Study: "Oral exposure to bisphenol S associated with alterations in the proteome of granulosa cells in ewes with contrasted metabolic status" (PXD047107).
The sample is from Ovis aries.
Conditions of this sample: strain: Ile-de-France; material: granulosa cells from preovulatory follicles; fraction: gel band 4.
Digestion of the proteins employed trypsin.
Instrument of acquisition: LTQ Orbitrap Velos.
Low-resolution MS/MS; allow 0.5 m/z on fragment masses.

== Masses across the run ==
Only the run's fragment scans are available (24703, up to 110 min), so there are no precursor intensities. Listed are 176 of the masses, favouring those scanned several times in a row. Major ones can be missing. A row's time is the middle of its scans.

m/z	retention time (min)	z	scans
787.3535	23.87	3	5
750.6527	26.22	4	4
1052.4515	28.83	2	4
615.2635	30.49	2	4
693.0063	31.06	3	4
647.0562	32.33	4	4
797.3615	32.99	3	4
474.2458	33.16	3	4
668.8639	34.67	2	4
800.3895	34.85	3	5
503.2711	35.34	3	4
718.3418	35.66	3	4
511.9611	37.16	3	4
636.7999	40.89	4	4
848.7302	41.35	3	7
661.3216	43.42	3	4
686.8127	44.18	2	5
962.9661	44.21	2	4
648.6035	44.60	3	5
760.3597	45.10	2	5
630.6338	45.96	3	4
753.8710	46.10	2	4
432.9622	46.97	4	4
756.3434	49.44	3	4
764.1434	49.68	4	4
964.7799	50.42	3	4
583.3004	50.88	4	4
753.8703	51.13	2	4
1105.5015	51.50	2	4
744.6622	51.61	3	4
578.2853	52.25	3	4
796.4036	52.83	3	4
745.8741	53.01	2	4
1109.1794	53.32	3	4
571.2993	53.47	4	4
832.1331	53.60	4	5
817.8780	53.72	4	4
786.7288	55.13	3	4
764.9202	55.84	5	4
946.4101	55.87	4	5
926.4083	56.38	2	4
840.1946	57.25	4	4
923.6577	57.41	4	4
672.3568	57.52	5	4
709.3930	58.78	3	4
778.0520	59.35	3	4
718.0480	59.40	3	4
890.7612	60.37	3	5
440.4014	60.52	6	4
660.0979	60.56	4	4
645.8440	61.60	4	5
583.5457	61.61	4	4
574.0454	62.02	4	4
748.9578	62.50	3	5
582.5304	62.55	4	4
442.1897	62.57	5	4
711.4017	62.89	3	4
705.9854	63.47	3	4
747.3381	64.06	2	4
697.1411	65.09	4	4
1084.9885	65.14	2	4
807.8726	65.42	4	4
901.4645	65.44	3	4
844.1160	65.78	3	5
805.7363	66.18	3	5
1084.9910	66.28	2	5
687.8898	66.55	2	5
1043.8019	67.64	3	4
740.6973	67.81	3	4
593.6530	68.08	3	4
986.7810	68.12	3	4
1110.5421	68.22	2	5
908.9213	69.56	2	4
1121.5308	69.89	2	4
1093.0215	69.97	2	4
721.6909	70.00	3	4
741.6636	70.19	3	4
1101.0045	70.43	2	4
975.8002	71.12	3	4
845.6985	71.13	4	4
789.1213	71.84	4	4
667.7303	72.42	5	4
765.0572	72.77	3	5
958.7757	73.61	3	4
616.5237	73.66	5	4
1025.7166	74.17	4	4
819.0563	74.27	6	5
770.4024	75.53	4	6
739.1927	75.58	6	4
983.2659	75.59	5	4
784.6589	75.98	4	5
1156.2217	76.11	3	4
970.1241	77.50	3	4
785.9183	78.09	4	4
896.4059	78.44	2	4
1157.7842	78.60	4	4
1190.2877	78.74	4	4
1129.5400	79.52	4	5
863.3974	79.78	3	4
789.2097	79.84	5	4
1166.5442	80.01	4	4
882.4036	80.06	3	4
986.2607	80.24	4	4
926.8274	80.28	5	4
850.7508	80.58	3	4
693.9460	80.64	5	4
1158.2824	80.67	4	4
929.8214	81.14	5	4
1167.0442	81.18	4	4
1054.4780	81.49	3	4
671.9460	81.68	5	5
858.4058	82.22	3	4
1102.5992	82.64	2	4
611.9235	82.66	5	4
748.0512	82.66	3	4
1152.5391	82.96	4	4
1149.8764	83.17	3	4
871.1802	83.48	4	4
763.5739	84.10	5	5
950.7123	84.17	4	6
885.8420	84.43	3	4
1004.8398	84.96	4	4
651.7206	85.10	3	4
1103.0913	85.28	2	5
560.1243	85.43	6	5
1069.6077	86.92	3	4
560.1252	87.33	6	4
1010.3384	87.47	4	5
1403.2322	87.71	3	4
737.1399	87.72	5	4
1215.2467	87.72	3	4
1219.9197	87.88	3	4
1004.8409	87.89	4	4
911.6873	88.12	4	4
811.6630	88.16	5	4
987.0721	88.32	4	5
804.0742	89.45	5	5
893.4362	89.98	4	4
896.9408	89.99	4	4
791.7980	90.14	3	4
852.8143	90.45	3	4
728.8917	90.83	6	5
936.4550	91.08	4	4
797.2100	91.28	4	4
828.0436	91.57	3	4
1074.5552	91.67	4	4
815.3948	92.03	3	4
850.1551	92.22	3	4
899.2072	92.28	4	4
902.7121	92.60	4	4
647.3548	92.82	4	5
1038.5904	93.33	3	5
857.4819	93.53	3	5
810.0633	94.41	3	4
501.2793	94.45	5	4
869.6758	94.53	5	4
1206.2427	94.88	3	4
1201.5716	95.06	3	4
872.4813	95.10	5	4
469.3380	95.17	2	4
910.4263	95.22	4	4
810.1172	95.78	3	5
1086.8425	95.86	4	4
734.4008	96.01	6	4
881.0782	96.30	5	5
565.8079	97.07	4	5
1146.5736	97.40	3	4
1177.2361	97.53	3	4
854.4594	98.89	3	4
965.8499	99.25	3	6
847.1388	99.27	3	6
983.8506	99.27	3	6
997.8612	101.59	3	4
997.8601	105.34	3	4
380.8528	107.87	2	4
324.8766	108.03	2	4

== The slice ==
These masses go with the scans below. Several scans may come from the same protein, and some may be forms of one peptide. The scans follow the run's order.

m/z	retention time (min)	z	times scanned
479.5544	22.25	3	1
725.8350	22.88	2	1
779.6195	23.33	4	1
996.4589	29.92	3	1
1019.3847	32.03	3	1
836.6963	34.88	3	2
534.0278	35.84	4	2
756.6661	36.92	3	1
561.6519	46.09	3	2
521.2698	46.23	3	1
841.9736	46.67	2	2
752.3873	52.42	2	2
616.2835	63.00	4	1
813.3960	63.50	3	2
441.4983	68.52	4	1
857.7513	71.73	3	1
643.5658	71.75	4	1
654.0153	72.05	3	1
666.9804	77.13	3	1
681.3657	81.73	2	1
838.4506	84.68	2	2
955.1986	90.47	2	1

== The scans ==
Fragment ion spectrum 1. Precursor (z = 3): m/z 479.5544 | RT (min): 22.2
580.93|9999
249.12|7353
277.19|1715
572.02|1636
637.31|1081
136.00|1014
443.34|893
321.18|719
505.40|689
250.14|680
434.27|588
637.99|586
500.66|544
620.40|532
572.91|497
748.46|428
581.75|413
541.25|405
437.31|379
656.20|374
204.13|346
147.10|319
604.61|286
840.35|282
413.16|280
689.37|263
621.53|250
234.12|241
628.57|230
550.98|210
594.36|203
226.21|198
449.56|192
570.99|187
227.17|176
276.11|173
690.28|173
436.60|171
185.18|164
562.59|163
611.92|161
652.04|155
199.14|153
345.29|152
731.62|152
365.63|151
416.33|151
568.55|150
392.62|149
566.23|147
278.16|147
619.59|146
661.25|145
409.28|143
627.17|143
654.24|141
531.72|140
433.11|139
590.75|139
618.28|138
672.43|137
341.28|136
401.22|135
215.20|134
Possible peptides:
1. YIC(cam)DHQDALSSK (confidence 0.99)
Source protein: Albumin (ALB, P14639)
Explained peaks:
y10++	580.93
a2	249.12
b2	277.19
y10-H2O++	572.02
imm Y	136.00
y8++	443.34
y3	321.18
y5	505.40
y4	434.27
y6	620.40
y7	748.46
b3	437.31
y1	147.10
b5	689.37
y6 isotope	621.53
y2	234.12

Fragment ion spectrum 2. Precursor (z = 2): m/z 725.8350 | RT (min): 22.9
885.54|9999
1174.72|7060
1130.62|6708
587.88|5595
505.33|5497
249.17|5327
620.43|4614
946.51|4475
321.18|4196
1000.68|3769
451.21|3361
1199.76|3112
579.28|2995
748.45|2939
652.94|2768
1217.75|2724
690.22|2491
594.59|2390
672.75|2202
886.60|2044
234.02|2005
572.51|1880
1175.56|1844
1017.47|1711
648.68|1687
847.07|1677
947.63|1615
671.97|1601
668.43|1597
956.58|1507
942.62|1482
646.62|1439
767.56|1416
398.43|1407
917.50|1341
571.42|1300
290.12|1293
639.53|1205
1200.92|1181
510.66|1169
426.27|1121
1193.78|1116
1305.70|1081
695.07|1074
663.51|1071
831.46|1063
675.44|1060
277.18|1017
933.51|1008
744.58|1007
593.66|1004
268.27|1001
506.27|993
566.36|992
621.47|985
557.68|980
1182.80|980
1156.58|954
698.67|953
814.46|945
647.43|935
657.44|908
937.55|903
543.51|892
Relative to scan 1, the neutral mass is about 14.01 Da heavier. Recurring here: scan 1's b2, y2, y3, y5, y6 and y7. Shifted by that mass, divided by the ion's charge: that scan's b3 to 451.21, y10++ to 587.88.
Possible peptides:
1. YIC(pam)DHQDALSSK (confidence 0.90)
Source protein: Albumin (ALB, P14639)
Explained peaks:
y8	885.54
y10	1174.72
b9	1130.62
y10++	587.88
y5	505.33
a2	249.17
y6	620.43
b7	946.51
y3	321.18
y9	1000.68
b3	451.21
y7	748.45
b10	1217.75
y8 isotope	886.60
y2	234.02
y10 isotope	1175.56
b8	1017.47
b7 isotope	947.63
b6	831.46
a5	675.44
b2	277.18
y5 isotope	506.27
b4	566.36
y6 isotope	621.47
y10-H2O	1156.58
b6-NH3	814.46

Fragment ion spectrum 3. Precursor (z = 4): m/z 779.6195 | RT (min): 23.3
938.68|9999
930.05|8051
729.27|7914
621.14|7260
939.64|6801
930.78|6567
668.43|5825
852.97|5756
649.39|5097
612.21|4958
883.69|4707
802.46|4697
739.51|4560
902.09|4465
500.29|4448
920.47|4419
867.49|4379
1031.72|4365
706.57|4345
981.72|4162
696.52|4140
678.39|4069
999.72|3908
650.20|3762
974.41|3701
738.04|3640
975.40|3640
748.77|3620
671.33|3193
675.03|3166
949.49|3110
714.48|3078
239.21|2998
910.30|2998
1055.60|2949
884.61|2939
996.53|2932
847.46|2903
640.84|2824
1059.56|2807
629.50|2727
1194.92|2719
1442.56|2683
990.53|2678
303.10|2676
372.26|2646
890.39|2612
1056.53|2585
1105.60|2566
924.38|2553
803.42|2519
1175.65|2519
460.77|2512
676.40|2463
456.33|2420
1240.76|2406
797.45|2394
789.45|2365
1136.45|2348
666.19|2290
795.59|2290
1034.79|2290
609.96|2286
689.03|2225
Possible peptides:
1. KSSPPGNAGSDGNAGNTEEQPSLYEKAPQGK (confidence 0.99)
Source protein: Transmembrane protein 35A (TMEM35A, A0AC11DCW5)
Explained peaks:
y17++ or y28+++	938.68
b14++	621.14
b7	668.43
y15++	852.97
b15++	649.39
b10	883.69
y14++	802.46
b8	739.51
y5	500.29
y8	920.47
b16++	706.57
y18++	974.41
y13++	738.04
y16++	910.30
b12	1055.60
b10 isotope	884.61
y20++	1059.56
b3	303.10
a4	372.26
y8++	460.77
b14	1240.76

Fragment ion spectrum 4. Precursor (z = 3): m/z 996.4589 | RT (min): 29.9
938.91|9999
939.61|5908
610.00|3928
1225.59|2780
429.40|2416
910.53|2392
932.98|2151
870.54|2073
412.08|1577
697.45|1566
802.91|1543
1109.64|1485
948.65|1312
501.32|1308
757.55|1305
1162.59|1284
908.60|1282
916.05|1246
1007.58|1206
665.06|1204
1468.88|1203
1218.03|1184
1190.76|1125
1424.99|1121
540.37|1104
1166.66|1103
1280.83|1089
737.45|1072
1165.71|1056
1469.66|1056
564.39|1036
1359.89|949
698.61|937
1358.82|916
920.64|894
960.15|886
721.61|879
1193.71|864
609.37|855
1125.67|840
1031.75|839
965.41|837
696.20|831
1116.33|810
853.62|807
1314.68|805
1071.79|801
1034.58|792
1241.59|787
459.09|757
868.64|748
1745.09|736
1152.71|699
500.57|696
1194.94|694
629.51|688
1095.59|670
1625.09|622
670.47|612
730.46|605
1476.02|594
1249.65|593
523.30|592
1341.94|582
Against scan 3, this peptide measures about 128.09 Da lighter. Recurring here: scan 3's y5 and y8. Moved by the same mass: scan 3's b7 to 540.37 (b6 here).
Possible peptides:
1. SSPPGNAGSDGNAGNTEEQPSLYEKAPQGK (confidence 0.90)
Source protein: Transmembrane protein 35A (TMEM35A, A0AC11DCW5)
Explained peaks:
y17++ or y28+++	938.91
y4	429.40
b10	870.54
y7	757.55
b6	540.37
b9-H2O	737.45
y27++	1358.82
y8	920.64
y11++	609.37
b23++	1116.33
b22++	1034.58
y5	500.57
b13-NH3	1095.59
b6-NH3	523.30

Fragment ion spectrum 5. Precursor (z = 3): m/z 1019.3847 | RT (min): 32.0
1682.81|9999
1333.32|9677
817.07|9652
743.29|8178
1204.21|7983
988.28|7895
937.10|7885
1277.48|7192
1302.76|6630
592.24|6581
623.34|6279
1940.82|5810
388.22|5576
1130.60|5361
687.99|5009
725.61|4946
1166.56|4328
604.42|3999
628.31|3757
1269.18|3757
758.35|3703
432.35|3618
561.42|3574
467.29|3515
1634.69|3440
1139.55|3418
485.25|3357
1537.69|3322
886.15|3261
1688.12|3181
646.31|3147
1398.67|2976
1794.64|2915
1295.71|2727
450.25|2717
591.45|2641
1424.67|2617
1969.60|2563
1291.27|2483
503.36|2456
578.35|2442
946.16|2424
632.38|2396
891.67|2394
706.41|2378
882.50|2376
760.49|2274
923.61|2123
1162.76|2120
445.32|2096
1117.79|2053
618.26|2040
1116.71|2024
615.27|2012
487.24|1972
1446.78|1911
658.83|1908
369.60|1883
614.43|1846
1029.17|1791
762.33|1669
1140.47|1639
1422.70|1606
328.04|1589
Possible peptides:
1. KKVEEEDEEEEEEEEEEEEEEEDE (confidence 0.99)
Source protein: High mobility group protein B3 (JEQ12_020270, A0A835ZMH4)
Explained peaks:
y13	1682.81
b21++	1333.32
b13++	817.07
b6 or b12-H2O++	743.29
b19++	1204.21
b15-H2O++	937.10
b10++	623.34
y15	1940.82
b18-H2O++	1130.60
b11++	687.99
b6-H2O	725.61
y9	1166.56
b18++	1139.55
b4	485.25
y10	1295.71
y11	1424.67
y4-H2O	503.36
b15++	946.16
y5-H2O	632.38
b9	1116.71
b5	614.43

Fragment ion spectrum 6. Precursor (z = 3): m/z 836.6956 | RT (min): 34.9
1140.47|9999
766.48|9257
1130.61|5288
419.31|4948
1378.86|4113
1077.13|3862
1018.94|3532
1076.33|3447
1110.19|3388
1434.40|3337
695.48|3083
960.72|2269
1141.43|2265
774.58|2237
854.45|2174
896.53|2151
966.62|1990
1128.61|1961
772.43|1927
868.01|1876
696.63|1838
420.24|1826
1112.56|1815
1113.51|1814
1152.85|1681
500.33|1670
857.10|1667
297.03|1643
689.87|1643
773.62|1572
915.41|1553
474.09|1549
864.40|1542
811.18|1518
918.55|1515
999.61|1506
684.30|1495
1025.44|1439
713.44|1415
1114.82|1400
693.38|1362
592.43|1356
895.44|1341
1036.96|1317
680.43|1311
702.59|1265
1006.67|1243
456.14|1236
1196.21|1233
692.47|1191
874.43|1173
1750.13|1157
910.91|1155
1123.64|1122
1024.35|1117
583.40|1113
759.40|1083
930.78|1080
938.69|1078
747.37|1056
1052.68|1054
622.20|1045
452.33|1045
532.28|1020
Possible peptides:
1. TQEDGNERAEPEEQEAYLRED (confidence 0.99)
Source protein: Diablo IAP-binding mitochondrial protein (DIABLO, A0AC11BKP9)
Explained peaks:
y19++	1140.47
y6	766.48
b10	1130.61
y3	419.31
y11	1378.86
y5	695.48
y14++	868.01
y5 isotope	696.63
y3 isotope	420.24
b10-H2O	1112.56
y11++	689.87
b19-H2O++	1114.82
y7	895.44
y8-NH3	1006.67
b19++	1123.64
y15+++	622.20
y4	532.28

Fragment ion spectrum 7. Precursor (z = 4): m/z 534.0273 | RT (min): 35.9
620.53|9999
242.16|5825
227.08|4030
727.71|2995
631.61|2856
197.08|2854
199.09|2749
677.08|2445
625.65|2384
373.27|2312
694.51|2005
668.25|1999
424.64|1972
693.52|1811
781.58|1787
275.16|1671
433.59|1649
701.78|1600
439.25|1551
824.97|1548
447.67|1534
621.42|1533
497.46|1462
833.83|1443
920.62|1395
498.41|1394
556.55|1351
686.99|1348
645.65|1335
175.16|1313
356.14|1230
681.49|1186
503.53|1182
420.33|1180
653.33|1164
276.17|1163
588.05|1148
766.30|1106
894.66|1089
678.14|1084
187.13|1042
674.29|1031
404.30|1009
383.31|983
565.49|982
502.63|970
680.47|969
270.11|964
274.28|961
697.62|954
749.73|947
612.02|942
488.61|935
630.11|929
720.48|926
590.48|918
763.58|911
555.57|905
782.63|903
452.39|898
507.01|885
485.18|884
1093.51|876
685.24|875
Possible peptides:
1. LKPEPDTLC(pam)AEFKADEKK (confidence 0.85)
Source protein: Albumin (ALB, P14639)
Explained peaks:
y10++	620.53
b2	242.16
y12++	727.71
y11++	677.08
b7	781.58
y2	275.16
b8	894.66
y3	404.30
b5	565.49
b6	680.47
y5	590.48
b7 isotope	782.63

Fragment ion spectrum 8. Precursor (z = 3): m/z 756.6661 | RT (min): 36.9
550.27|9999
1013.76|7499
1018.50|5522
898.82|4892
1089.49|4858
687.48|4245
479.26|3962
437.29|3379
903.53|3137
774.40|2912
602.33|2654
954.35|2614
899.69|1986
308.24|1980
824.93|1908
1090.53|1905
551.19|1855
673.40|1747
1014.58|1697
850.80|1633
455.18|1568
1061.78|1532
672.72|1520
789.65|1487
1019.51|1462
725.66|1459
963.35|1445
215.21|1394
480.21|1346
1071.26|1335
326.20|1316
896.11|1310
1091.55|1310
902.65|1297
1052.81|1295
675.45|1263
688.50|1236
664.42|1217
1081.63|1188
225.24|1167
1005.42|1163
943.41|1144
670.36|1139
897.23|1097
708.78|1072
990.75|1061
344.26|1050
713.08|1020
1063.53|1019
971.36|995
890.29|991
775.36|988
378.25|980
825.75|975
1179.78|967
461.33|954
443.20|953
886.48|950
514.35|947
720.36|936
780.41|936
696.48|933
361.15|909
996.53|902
Possible peptides:
1. ELTEFAKTC(cam)VADESHAGC(cam)DK (confidence 0.99)
Source protein: Albumin (ALB, P14639)
Explained peaks:
y5	550.27
y18++	1013.76
y9	1018.50
y16++	898.82
y10	1089.49
y6	687.48
y4	479.26
y8 or b8-NH3	903.53
y7	774.40
b5-H2O	602.33
y15++	824.93
y10 isotope	1090.53
y5 isotope	551.19
b6-H2O	673.40
b19++ or y19-NH3++	1061.78
y14++	789.65
y9 isotope	1019.51
y13++	725.66
a2	215.21
y4 isotope	480.21
b3-H2O	326.20
y6 isotope	688.50
b2-H2O	225.24
b3	344.26
b9-NH3	1063.53
y7 isotope	775.36
b10	1179.78
b16-H2O++ or y8-NH3	886.48

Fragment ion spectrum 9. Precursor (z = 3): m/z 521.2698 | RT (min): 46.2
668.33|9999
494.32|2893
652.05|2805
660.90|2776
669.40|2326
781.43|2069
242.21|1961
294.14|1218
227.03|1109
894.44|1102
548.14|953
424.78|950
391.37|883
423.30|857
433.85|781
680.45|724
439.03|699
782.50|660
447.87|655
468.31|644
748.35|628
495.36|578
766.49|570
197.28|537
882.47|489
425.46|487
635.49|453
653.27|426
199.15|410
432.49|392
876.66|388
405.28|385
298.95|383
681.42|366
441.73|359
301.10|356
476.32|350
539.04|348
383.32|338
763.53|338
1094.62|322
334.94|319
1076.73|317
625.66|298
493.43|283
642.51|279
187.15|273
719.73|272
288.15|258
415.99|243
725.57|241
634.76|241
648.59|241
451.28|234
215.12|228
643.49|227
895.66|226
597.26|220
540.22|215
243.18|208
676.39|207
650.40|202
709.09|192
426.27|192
Relative to scan 7, the neutral mass is about 571.29 Da lighter. The peaks in common include scan 7's b2, b6 and b8. Moved by the same mass, divided by the ion's charge: that scan's y12++ to 441.73 (y7++ here).
Possible peptides:
1. LKPEPDTLC(pam)AEFK (confidence 0.90)
Source protein: Albumin (ALB, P14639)
Explained peaks:
y5	668.33
y4	494.32
y11-H2O++	652.05
y11++	660.90
y5 isotope	669.40
y6 or b7	781.43
b2	242.21
y2	294.14
b8	894.44
y9++	548.14
y6++ or b7++	391.37
y3	423.30
b6	680.45
b8++	447.87
b4	468.31
y4 isotope	495.36
y7	882.47
y3-H2O	405.28
b6 isotope	681.42
y7++	441.73
y4-H2O	476.32
y9	1094.62
b4-NH3	451.28
y5-H2O	650.40

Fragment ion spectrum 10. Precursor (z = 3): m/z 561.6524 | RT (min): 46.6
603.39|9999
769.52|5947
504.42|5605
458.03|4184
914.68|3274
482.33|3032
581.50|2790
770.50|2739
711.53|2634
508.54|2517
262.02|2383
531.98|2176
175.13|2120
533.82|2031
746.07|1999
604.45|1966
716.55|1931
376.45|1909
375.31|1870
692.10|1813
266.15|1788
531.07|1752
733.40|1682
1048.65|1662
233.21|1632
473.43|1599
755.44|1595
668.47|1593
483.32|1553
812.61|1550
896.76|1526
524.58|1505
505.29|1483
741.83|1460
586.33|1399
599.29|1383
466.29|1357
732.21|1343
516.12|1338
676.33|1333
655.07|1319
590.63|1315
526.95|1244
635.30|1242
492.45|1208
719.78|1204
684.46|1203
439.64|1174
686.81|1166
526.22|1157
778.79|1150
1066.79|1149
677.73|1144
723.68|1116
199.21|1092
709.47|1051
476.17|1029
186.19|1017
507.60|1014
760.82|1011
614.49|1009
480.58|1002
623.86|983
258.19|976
Possible peptides:
1. (cam)-KAPQVSTPTLVEISR (confidence 0.55)
2. K(cam)APQVSTPTLVEISR (confidence 0.35)
Source protein: Albumin (ALB, P14639)
Explained peaks, taking the likeliest candidate:
y5	603.39
b7	769.52
y4	504.42
y8++	458.03
y8	914.68
b4	482.33
b5	581.50
b7 isotope	770.50
b13++	711.53
y9++	508.54
y1	175.13
y5 isotope	604.45
y6	716.55
b7-H2O++	376.45
y3	375.31
b6	668.47
y4 isotope	505.29
b12++	655.07
b11++	590.63
b1	186.19

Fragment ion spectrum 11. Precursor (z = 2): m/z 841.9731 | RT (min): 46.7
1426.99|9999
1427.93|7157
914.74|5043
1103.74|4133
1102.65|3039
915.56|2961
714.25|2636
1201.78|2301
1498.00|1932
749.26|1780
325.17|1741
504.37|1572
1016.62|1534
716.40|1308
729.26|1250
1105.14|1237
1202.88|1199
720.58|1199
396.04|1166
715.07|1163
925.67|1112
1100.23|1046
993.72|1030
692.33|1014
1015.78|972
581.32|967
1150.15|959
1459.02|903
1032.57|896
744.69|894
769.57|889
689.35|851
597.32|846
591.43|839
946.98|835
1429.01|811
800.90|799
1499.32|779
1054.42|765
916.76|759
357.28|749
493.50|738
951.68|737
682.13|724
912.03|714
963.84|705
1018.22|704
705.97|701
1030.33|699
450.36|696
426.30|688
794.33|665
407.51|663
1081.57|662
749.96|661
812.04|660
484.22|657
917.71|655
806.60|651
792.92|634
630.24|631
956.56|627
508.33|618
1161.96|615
Possible peptides:
1. K(cam)APQVSTPTLVEISR (confidence 0.45)
2. (cam)-KAPQVSTPTLVEISR (confidence 0.40)
Source protein: Albumin (ALB, P14639)
Explained peaks, taking the likeliest candidate:
y13	1426.99
y13 isotope	1427.93
y8	914.74
y10	1102.65
y8 isotope	915.56
y13++	714.25
y11	1201.78
y14	1498.00
y4	504.37
y6	716.40
y11 isotope	1202.88
y9	1015.78
b5	581.32
b7	769.57
y3-H2O	357.28
y9++	508.33
b11-H2O	1161.96

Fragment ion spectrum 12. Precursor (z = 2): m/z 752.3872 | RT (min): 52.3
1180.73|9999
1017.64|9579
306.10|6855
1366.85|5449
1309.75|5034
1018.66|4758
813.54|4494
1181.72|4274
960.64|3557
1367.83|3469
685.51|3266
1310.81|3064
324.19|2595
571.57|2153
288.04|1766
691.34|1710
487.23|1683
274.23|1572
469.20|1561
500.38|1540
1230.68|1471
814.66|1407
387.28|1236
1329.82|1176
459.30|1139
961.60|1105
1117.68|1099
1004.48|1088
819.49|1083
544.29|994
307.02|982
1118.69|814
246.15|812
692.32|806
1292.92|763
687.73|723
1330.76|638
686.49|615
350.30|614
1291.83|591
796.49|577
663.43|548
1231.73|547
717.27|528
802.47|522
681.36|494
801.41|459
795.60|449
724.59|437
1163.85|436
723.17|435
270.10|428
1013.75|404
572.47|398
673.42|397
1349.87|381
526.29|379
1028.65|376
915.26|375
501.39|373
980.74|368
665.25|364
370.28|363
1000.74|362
Possible peptides:
1. HGEYGFQNALIVR (confidence 0.99)
Source protein: Albumin (ALB, P14639)
Explained peaks:
y10	1180.73
y9	1017.64
b3-H2O	306.10
y12	1366.85
y11	1309.75
y9 isotope	1018.66
y7	813.54
y10 isotope	1181.72
y8	960.64
y12 isotope	1367.83
y6	685.51
y11 isotope	1310.81
b3	324.19
y5	571.57
b6	691.34
b4	487.23
y2	274.23
b4-H2O	469.20
y4	500.38
b11	1230.68
y7 isotope	814.66
y3	387.28
b12	1329.82
a4	459.30
y8 isotope	961.60
b10	1117.68
b9	1004.48
b7	819.49
b5	544.29
b10 isotope	1118.69
b6 isotope	692.32
b12 isotope	1330.76
y6 isotope	686.49
y11-H2O	1291.83
y7-NH3	796.49
a6	663.43
b11 isotope	1231.73
b7-NH3	802.47
b7-H2O	801.41
y7-H2O	795.60
y5 isotope	572.47
b6-H2O	673.42
y12-NH3	1349.87
b5-H2O	526.29
y4 isotope	501.39
y3-NH3	370.28
y9-NH3	1000.74

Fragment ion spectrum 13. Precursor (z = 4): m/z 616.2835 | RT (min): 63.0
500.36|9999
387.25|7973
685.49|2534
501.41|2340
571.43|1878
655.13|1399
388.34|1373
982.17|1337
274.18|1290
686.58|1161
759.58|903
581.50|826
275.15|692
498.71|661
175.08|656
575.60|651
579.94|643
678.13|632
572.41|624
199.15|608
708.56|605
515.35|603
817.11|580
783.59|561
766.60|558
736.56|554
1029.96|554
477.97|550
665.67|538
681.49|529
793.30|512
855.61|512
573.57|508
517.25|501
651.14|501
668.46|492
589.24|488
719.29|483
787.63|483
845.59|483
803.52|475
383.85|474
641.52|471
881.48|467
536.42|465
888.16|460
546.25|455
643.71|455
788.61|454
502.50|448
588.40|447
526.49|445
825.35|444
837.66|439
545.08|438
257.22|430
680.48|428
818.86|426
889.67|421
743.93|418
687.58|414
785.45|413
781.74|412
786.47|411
Compared with scan 12, the neutral mass is about 958.35 Da heavier. The peaks in common include scan 12's y2, y3, y4, y5 and y6.
Possible peptides:
1. NC(cam)ELFEKHGEYGFQNALIVR with a calcium ion in place of two protons (+37.947 Da); the site is not settled (confidence 0.90)
Source protein: Albumin (ALB, P14639)
Explained peaks:
y4	500.36
y3	387.25
y6	685.49
y4 isotope	501.41
y5	571.43
b16+++	655.13
y3 isotope	388.34
b16++	982.17
y2	274.18
y6 isotope	686.58
y1	175.08
y5 isotope	572.41
b6	793.30
b4	517.25
y6-NH3	668.46
b13++	825.35

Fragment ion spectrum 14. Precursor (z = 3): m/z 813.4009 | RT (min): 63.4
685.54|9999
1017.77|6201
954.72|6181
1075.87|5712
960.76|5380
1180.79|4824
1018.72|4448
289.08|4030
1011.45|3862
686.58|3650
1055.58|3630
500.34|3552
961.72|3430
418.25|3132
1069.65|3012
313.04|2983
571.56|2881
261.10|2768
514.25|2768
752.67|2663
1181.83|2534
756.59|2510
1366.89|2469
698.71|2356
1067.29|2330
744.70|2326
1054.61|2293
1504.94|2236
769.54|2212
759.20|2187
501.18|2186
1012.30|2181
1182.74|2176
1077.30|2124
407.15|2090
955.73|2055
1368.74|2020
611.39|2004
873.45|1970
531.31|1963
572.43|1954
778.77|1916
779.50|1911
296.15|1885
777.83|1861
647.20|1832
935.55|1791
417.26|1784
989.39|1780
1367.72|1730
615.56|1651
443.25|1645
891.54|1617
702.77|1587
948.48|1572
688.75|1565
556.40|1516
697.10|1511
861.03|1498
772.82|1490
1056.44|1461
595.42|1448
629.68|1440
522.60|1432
Relative to scan 13, the neutral mass is about 23.92 Da lighter. The peaks in common include scan 13's y4, y5 and y6.
Possible peptides:
1. NC(pam)ELFEKHGEYGFQNALIVR (confidence 0.75)
Source protein: Albumin (ALB, P14639), if the peptide is right
Explained peaks:
y6	685.54
y9	1017.77
y16++	954.72
y18++	1075.87
y8	960.76
y10	1180.79
y9 isotope	1018.72
b2	289.08
y17++	1011.45
y6 isotope	686.58
b8-NH3	1055.58
y4	500.34
y8 isotope	961.72
b3	418.25
y5	571.56
a2	261.10
b4-NH3	514.25
y13++	752.67
y10 isotope	1181.83
y12	1366.89
b8-H2O	1054.61
b4	531.31
a6	779.50
b7	935.55
y12 isotope	1367.72
b8-NH3 isotope	1056.44

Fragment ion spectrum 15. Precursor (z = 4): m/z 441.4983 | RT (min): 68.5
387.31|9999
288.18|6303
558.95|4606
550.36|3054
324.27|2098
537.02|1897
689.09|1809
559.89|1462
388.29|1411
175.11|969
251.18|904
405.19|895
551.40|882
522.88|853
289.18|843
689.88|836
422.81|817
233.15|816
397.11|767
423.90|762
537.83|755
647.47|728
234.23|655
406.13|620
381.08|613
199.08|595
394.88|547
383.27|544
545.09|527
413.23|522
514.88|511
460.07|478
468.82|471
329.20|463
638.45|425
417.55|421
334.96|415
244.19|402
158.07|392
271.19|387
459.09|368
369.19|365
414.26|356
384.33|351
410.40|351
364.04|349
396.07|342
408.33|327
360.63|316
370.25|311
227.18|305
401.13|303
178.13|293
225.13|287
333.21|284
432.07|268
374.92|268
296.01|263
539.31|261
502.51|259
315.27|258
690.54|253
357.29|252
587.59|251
Possible peptides:
1. C(cam)LKVGMLKEGM(ox)LVLR (confidence 0.90)
2. C(cam)LKVGM(ox)LKEGMLVLR (confidence 0.05)
Source protein: Nuclear receptor domain-containing protein (JEQ12_003558, A0A836CYB7)
Explained peaks, taking the likeliest candidate:
y3	387.31
y2	288.18
b10++	558.95
y5++	324.27
b12++	689.09
y3 isotope	388.29
y1	175.11
y5	647.47

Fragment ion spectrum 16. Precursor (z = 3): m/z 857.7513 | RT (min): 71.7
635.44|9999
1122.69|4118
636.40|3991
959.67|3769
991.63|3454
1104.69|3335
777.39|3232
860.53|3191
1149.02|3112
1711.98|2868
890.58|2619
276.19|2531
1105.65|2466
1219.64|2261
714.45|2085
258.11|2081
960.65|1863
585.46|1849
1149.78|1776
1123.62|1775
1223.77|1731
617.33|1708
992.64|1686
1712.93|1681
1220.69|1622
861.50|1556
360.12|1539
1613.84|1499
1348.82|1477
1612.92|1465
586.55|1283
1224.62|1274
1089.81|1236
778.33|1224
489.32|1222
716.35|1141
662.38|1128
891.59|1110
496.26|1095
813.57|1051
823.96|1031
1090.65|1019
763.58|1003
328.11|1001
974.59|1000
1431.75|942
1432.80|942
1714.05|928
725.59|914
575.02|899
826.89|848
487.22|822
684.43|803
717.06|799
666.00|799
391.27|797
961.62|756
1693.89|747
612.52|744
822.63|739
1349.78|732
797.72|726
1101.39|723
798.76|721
Possible peptides:
1. RPC(pam)FSDLTLDETYVPKPFDEK (confidence 0.70)
Source protein: Albumin (ALB, P14639), if the peptide is right
Explained peaks:
y5	635.44
y9	1122.69
y5 isotope	636.40
y8	959.67
b8	991.63
b9	1104.69
b6	777.39
y7	860.53
b19++	1149.02
b14	1711.98
b7	890.58
y2	276.19
b10	1219.64
y8 isotope	960.65
y9 isotope	1123.62
y10	1223.77
y5-H2O	617.33
b8 isotope	992.64
b14 isotope	1712.93
b10 isotope	1220.69
y7 isotope	861.50
b13 isotope	1613.84
b11	1348.82
b13	1612.92
y10 isotope	1224.62
b6 isotope	778.33
b5	662.38
b7 isotope	891.59
y6	763.58
b8-NH3	974.59
b12-H2O	1431.75
b12-NH3	1432.80
b12++ or y12-H2O++	725.59
b11-H2O++	666.00
y3	391.27
b14-H2O	1693.89
y10++	612.52
b11 isotope	1349.78

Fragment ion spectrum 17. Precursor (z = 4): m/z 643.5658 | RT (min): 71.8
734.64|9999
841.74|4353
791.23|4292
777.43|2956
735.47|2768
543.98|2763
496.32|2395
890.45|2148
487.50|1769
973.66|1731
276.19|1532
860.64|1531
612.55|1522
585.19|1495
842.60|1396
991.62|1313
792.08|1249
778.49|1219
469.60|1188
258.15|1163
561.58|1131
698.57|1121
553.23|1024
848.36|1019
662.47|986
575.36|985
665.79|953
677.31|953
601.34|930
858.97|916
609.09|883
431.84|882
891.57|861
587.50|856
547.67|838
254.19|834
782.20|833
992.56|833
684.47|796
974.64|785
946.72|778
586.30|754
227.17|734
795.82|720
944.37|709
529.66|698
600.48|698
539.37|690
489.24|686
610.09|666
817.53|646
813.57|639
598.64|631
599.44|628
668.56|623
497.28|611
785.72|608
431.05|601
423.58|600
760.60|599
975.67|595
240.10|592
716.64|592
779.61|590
Possible peptides:
1. RPC(pam)FSDLTLDETYVPKPFDEK (confidence 0.70)
Source protein: Albumin (ALB, P14639), if the peptide is right
Explained peaks:
y12++	734.64
y14++	841.74
y13++	791.23
b6	777.43
b8++	496.32
b7	890.45
y2	276.19
y7	860.64
y10++	612.55
b8	991.62
b6 isotope	778.49
b5	662.47
b4	575.36
y11++	677.31
b7 isotope	891.57
b2	254.19
b8 isotope	992.56
y7++	431.05

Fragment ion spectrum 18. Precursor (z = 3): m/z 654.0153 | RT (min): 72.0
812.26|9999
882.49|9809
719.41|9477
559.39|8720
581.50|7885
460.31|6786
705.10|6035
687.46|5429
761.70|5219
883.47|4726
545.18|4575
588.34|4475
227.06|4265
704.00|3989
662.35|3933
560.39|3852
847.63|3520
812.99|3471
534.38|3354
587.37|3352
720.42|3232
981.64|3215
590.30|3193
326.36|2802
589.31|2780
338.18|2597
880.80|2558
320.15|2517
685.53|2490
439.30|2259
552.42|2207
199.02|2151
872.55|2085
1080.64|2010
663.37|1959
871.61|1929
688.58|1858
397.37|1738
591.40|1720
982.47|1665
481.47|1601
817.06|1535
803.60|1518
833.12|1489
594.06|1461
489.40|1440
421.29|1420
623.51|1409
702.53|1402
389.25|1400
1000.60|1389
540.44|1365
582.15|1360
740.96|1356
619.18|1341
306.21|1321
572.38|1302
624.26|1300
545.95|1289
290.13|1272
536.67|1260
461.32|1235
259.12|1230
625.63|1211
Possible peptides:
1. SLHTLFGDELC(cam)KVATLR (confidence 0.99)
Source protein: Albumin (ALB, P14639)
Explained peaks:
y14++	812.26
y5	559.39
y4	460.31
y12++	705.10
y6	687.46
y13++	761.70
y9++	545.18
y5 isotope	560.39
y7	847.63
y15+++	587.37
b3	338.18
y15++	880.80
b3-H2O	320.15
b4	439.30
b5	552.42
b8 or y15-H2O++	871.61
y6 isotope	688.58
b4-H2O or y11+++	421.29
y3	389.25
b9	1000.60
y4 isotope	461.32

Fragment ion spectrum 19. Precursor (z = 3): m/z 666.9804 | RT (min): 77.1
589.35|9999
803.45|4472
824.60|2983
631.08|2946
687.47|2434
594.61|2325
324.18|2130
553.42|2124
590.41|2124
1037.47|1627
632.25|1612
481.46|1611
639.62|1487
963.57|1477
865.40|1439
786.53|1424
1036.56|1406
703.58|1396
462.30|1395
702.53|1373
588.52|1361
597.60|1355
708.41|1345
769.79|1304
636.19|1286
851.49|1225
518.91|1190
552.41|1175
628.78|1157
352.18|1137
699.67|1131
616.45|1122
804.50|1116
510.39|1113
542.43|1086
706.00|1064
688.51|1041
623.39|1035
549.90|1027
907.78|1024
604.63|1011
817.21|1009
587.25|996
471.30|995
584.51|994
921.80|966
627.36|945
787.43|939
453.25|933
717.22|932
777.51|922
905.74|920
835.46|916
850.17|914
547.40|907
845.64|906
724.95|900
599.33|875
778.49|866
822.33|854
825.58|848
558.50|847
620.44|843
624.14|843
Possible peptides:
1. (cam)-FFTFHADIC(cam)TLPDTEK (confidence 0.70)
Source protein: Albumin (ALB, P14639), if the peptide is right
Explained peaks:
y5	589.35
y7	803.45
y14++	824.60
a2	324.18
y5 isotope	590.41
y8	963.57
b8	1036.56
b7++	462.30
y6	702.53
b8++	518.91
b2	352.18
y7 isotope	804.50
b11++	706.00
b3	453.25

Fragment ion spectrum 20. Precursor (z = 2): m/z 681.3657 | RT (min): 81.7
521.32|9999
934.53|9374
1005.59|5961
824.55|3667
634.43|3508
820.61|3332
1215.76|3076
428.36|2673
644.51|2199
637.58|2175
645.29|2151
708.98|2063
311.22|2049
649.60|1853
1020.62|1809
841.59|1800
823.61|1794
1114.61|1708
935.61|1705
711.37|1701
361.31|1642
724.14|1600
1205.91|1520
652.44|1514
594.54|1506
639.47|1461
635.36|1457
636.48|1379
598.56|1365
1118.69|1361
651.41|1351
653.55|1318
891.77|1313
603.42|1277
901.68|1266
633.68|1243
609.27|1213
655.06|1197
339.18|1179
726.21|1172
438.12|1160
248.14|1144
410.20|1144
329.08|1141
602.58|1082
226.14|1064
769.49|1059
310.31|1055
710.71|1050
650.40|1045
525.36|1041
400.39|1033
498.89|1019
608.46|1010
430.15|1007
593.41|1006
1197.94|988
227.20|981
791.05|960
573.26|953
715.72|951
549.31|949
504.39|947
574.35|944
Possible peptides:
1. GVSLANWLC(cam)LTK (confidence 0.99)
Source protein: Lysozyme C-1 (P17607)
Explained peaks:
y4	521.32
y7	934.53
y8	1005.59
b8-NH3	824.55
y5	634.43
y6	820.61
b11	1215.76
b5	428.36
b8	841.59
b8-H2O	823.61
b10	1114.61
y7 isotope	935.61
b7-NH3	711.37
y3	361.31
y5 isotope	635.36
y9	1118.69
y10++	603.42
b4-H2O	339.18
y2	248.14
b3-H2O	226.14
b6-NH3	525.36
a5	400.39

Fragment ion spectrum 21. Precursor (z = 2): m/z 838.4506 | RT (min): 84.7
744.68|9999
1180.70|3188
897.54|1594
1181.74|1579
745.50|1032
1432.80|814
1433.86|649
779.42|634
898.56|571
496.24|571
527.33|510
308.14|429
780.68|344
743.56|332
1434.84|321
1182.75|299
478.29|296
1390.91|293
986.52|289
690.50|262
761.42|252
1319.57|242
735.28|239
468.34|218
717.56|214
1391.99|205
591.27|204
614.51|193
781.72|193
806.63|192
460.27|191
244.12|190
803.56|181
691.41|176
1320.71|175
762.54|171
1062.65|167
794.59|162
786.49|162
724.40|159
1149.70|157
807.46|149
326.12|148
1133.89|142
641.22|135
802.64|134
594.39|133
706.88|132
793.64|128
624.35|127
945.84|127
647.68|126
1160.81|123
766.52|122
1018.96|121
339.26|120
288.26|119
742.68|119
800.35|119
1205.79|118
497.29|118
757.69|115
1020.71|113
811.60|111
Possible peptides:
1. STPPLPWPWSPAALR (confidence 0.99)
Source protein: Inhibin alpha chain (JEQ12_009885, A0A836D6Z0)
Explained peaks:
y13++	744.68
y10	1180.70
y8	897.54
y10 isotope	1181.74
b7	779.42
y8 isotope	898.56
b5	496.24
y5	527.33
b5-H2O	478.29
y12	1390.91
b7-H2O	761.42
a5	468.34
y12 isotope	1391.99
y2	288.26
b5 isotope	497.29

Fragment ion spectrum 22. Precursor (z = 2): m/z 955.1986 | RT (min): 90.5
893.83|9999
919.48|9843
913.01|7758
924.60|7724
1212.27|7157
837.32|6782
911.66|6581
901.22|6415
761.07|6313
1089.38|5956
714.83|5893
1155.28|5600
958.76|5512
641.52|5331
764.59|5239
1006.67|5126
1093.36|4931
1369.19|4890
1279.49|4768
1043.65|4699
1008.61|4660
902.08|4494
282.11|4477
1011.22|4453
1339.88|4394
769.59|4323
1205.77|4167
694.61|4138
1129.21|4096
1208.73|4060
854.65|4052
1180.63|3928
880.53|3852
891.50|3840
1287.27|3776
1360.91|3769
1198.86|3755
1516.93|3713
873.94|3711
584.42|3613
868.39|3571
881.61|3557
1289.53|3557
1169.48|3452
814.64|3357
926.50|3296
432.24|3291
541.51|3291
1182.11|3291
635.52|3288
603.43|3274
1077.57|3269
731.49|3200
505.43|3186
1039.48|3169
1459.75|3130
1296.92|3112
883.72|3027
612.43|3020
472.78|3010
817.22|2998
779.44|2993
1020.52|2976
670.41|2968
Possible peptides: no peptide assigned

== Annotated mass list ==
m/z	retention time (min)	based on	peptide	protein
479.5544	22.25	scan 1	YIC(cam)DHQDALSSK	ALB
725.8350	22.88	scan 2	YIC(pam)DHQDALSSK	ALB
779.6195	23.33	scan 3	KSSPPGNAGSDGNAGNTEEQPSLYEKAPQGK	TMEM35A
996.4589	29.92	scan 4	SSPPGNAGSDGNAGNTEEQPSLYEKAPQGK	TMEM35A
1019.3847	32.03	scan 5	KKVEEEDEEEEEEEEEEEEEEEDE	High mobility group protein B3 (A0A835ZMH4)
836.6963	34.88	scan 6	TQEDGNERAEPEEQEAYLRED	DIABLO
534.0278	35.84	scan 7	LKPEPDTLC(pam)AEFKADEKK	ALB
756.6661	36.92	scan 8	ELTEFAKTC(cam)VADESHAGC(cam)DK	ALB
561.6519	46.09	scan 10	(cam)-KAPQVSTPTLVEISR (site uncertain)	ALB
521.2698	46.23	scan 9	LKPEPDTLC(pam)AEFK	ALB
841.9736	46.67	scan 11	K(cam)APQVSTPTLVEISR (site uncertain)	ALB
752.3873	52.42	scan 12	HGEYGFQNALIVR	ALB
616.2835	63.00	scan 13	NC(cam)ELFEKHGEYGFQNALIVR, carrying a calcium ion in place of two protons (+37.947 Da) at an undetermined site	ALB
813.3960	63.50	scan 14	NC(pam)ELFEKHGEYGFQNALIVR (uncertain)	ALB, if the peptide is right
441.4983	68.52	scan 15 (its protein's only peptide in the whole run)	C(cam)LKVGMLKEGM(ox)LVLR (site uncertain)	Nuclear receptor domain-containing protein (A0A836CYB7) (rests on one peptide)
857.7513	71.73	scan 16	RPC(pam)FSDLTLDETYVPKPFDEK (uncertain)	ALB, if the peptide is right
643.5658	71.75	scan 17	RPC(pam)FSDLTLDETYVPKPFDEK (uncertain)	ALB, if the peptide is right
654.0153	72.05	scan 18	SLHTLFGDELC(cam)KVATLR	ALB
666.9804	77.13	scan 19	(cam)-FFTFHADIC(cam)TLPDTEK (uncertain)	ALB, if the peptide is right
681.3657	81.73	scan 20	GVSLANWLC(cam)LTK	Lysozyme C-1 (P17607)
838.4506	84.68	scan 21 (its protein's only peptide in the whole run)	STPPLPWPWSPAALR	Inhibin alpha chain (A0A836D6Z0) (rests on one peptide)
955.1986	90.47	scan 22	unassigned	-

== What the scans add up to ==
- Scans 1, 2, 7, 8, 9, 10, 11, 12, 13 and 18: 8 peptides of Albumin (ALB, P14639). These scans cover residues 69-105, 139-156, 286-297, 414-433 and 437-451 of its 607 residues. Scans 14, 16, 17 and 19 may belong here too.
- Scans 3 and 4: 2 peptides of Transmembrane protein 35A (TMEM35A, A0AC11DCW5). These scans cover residues 143-173 of its 177 residues.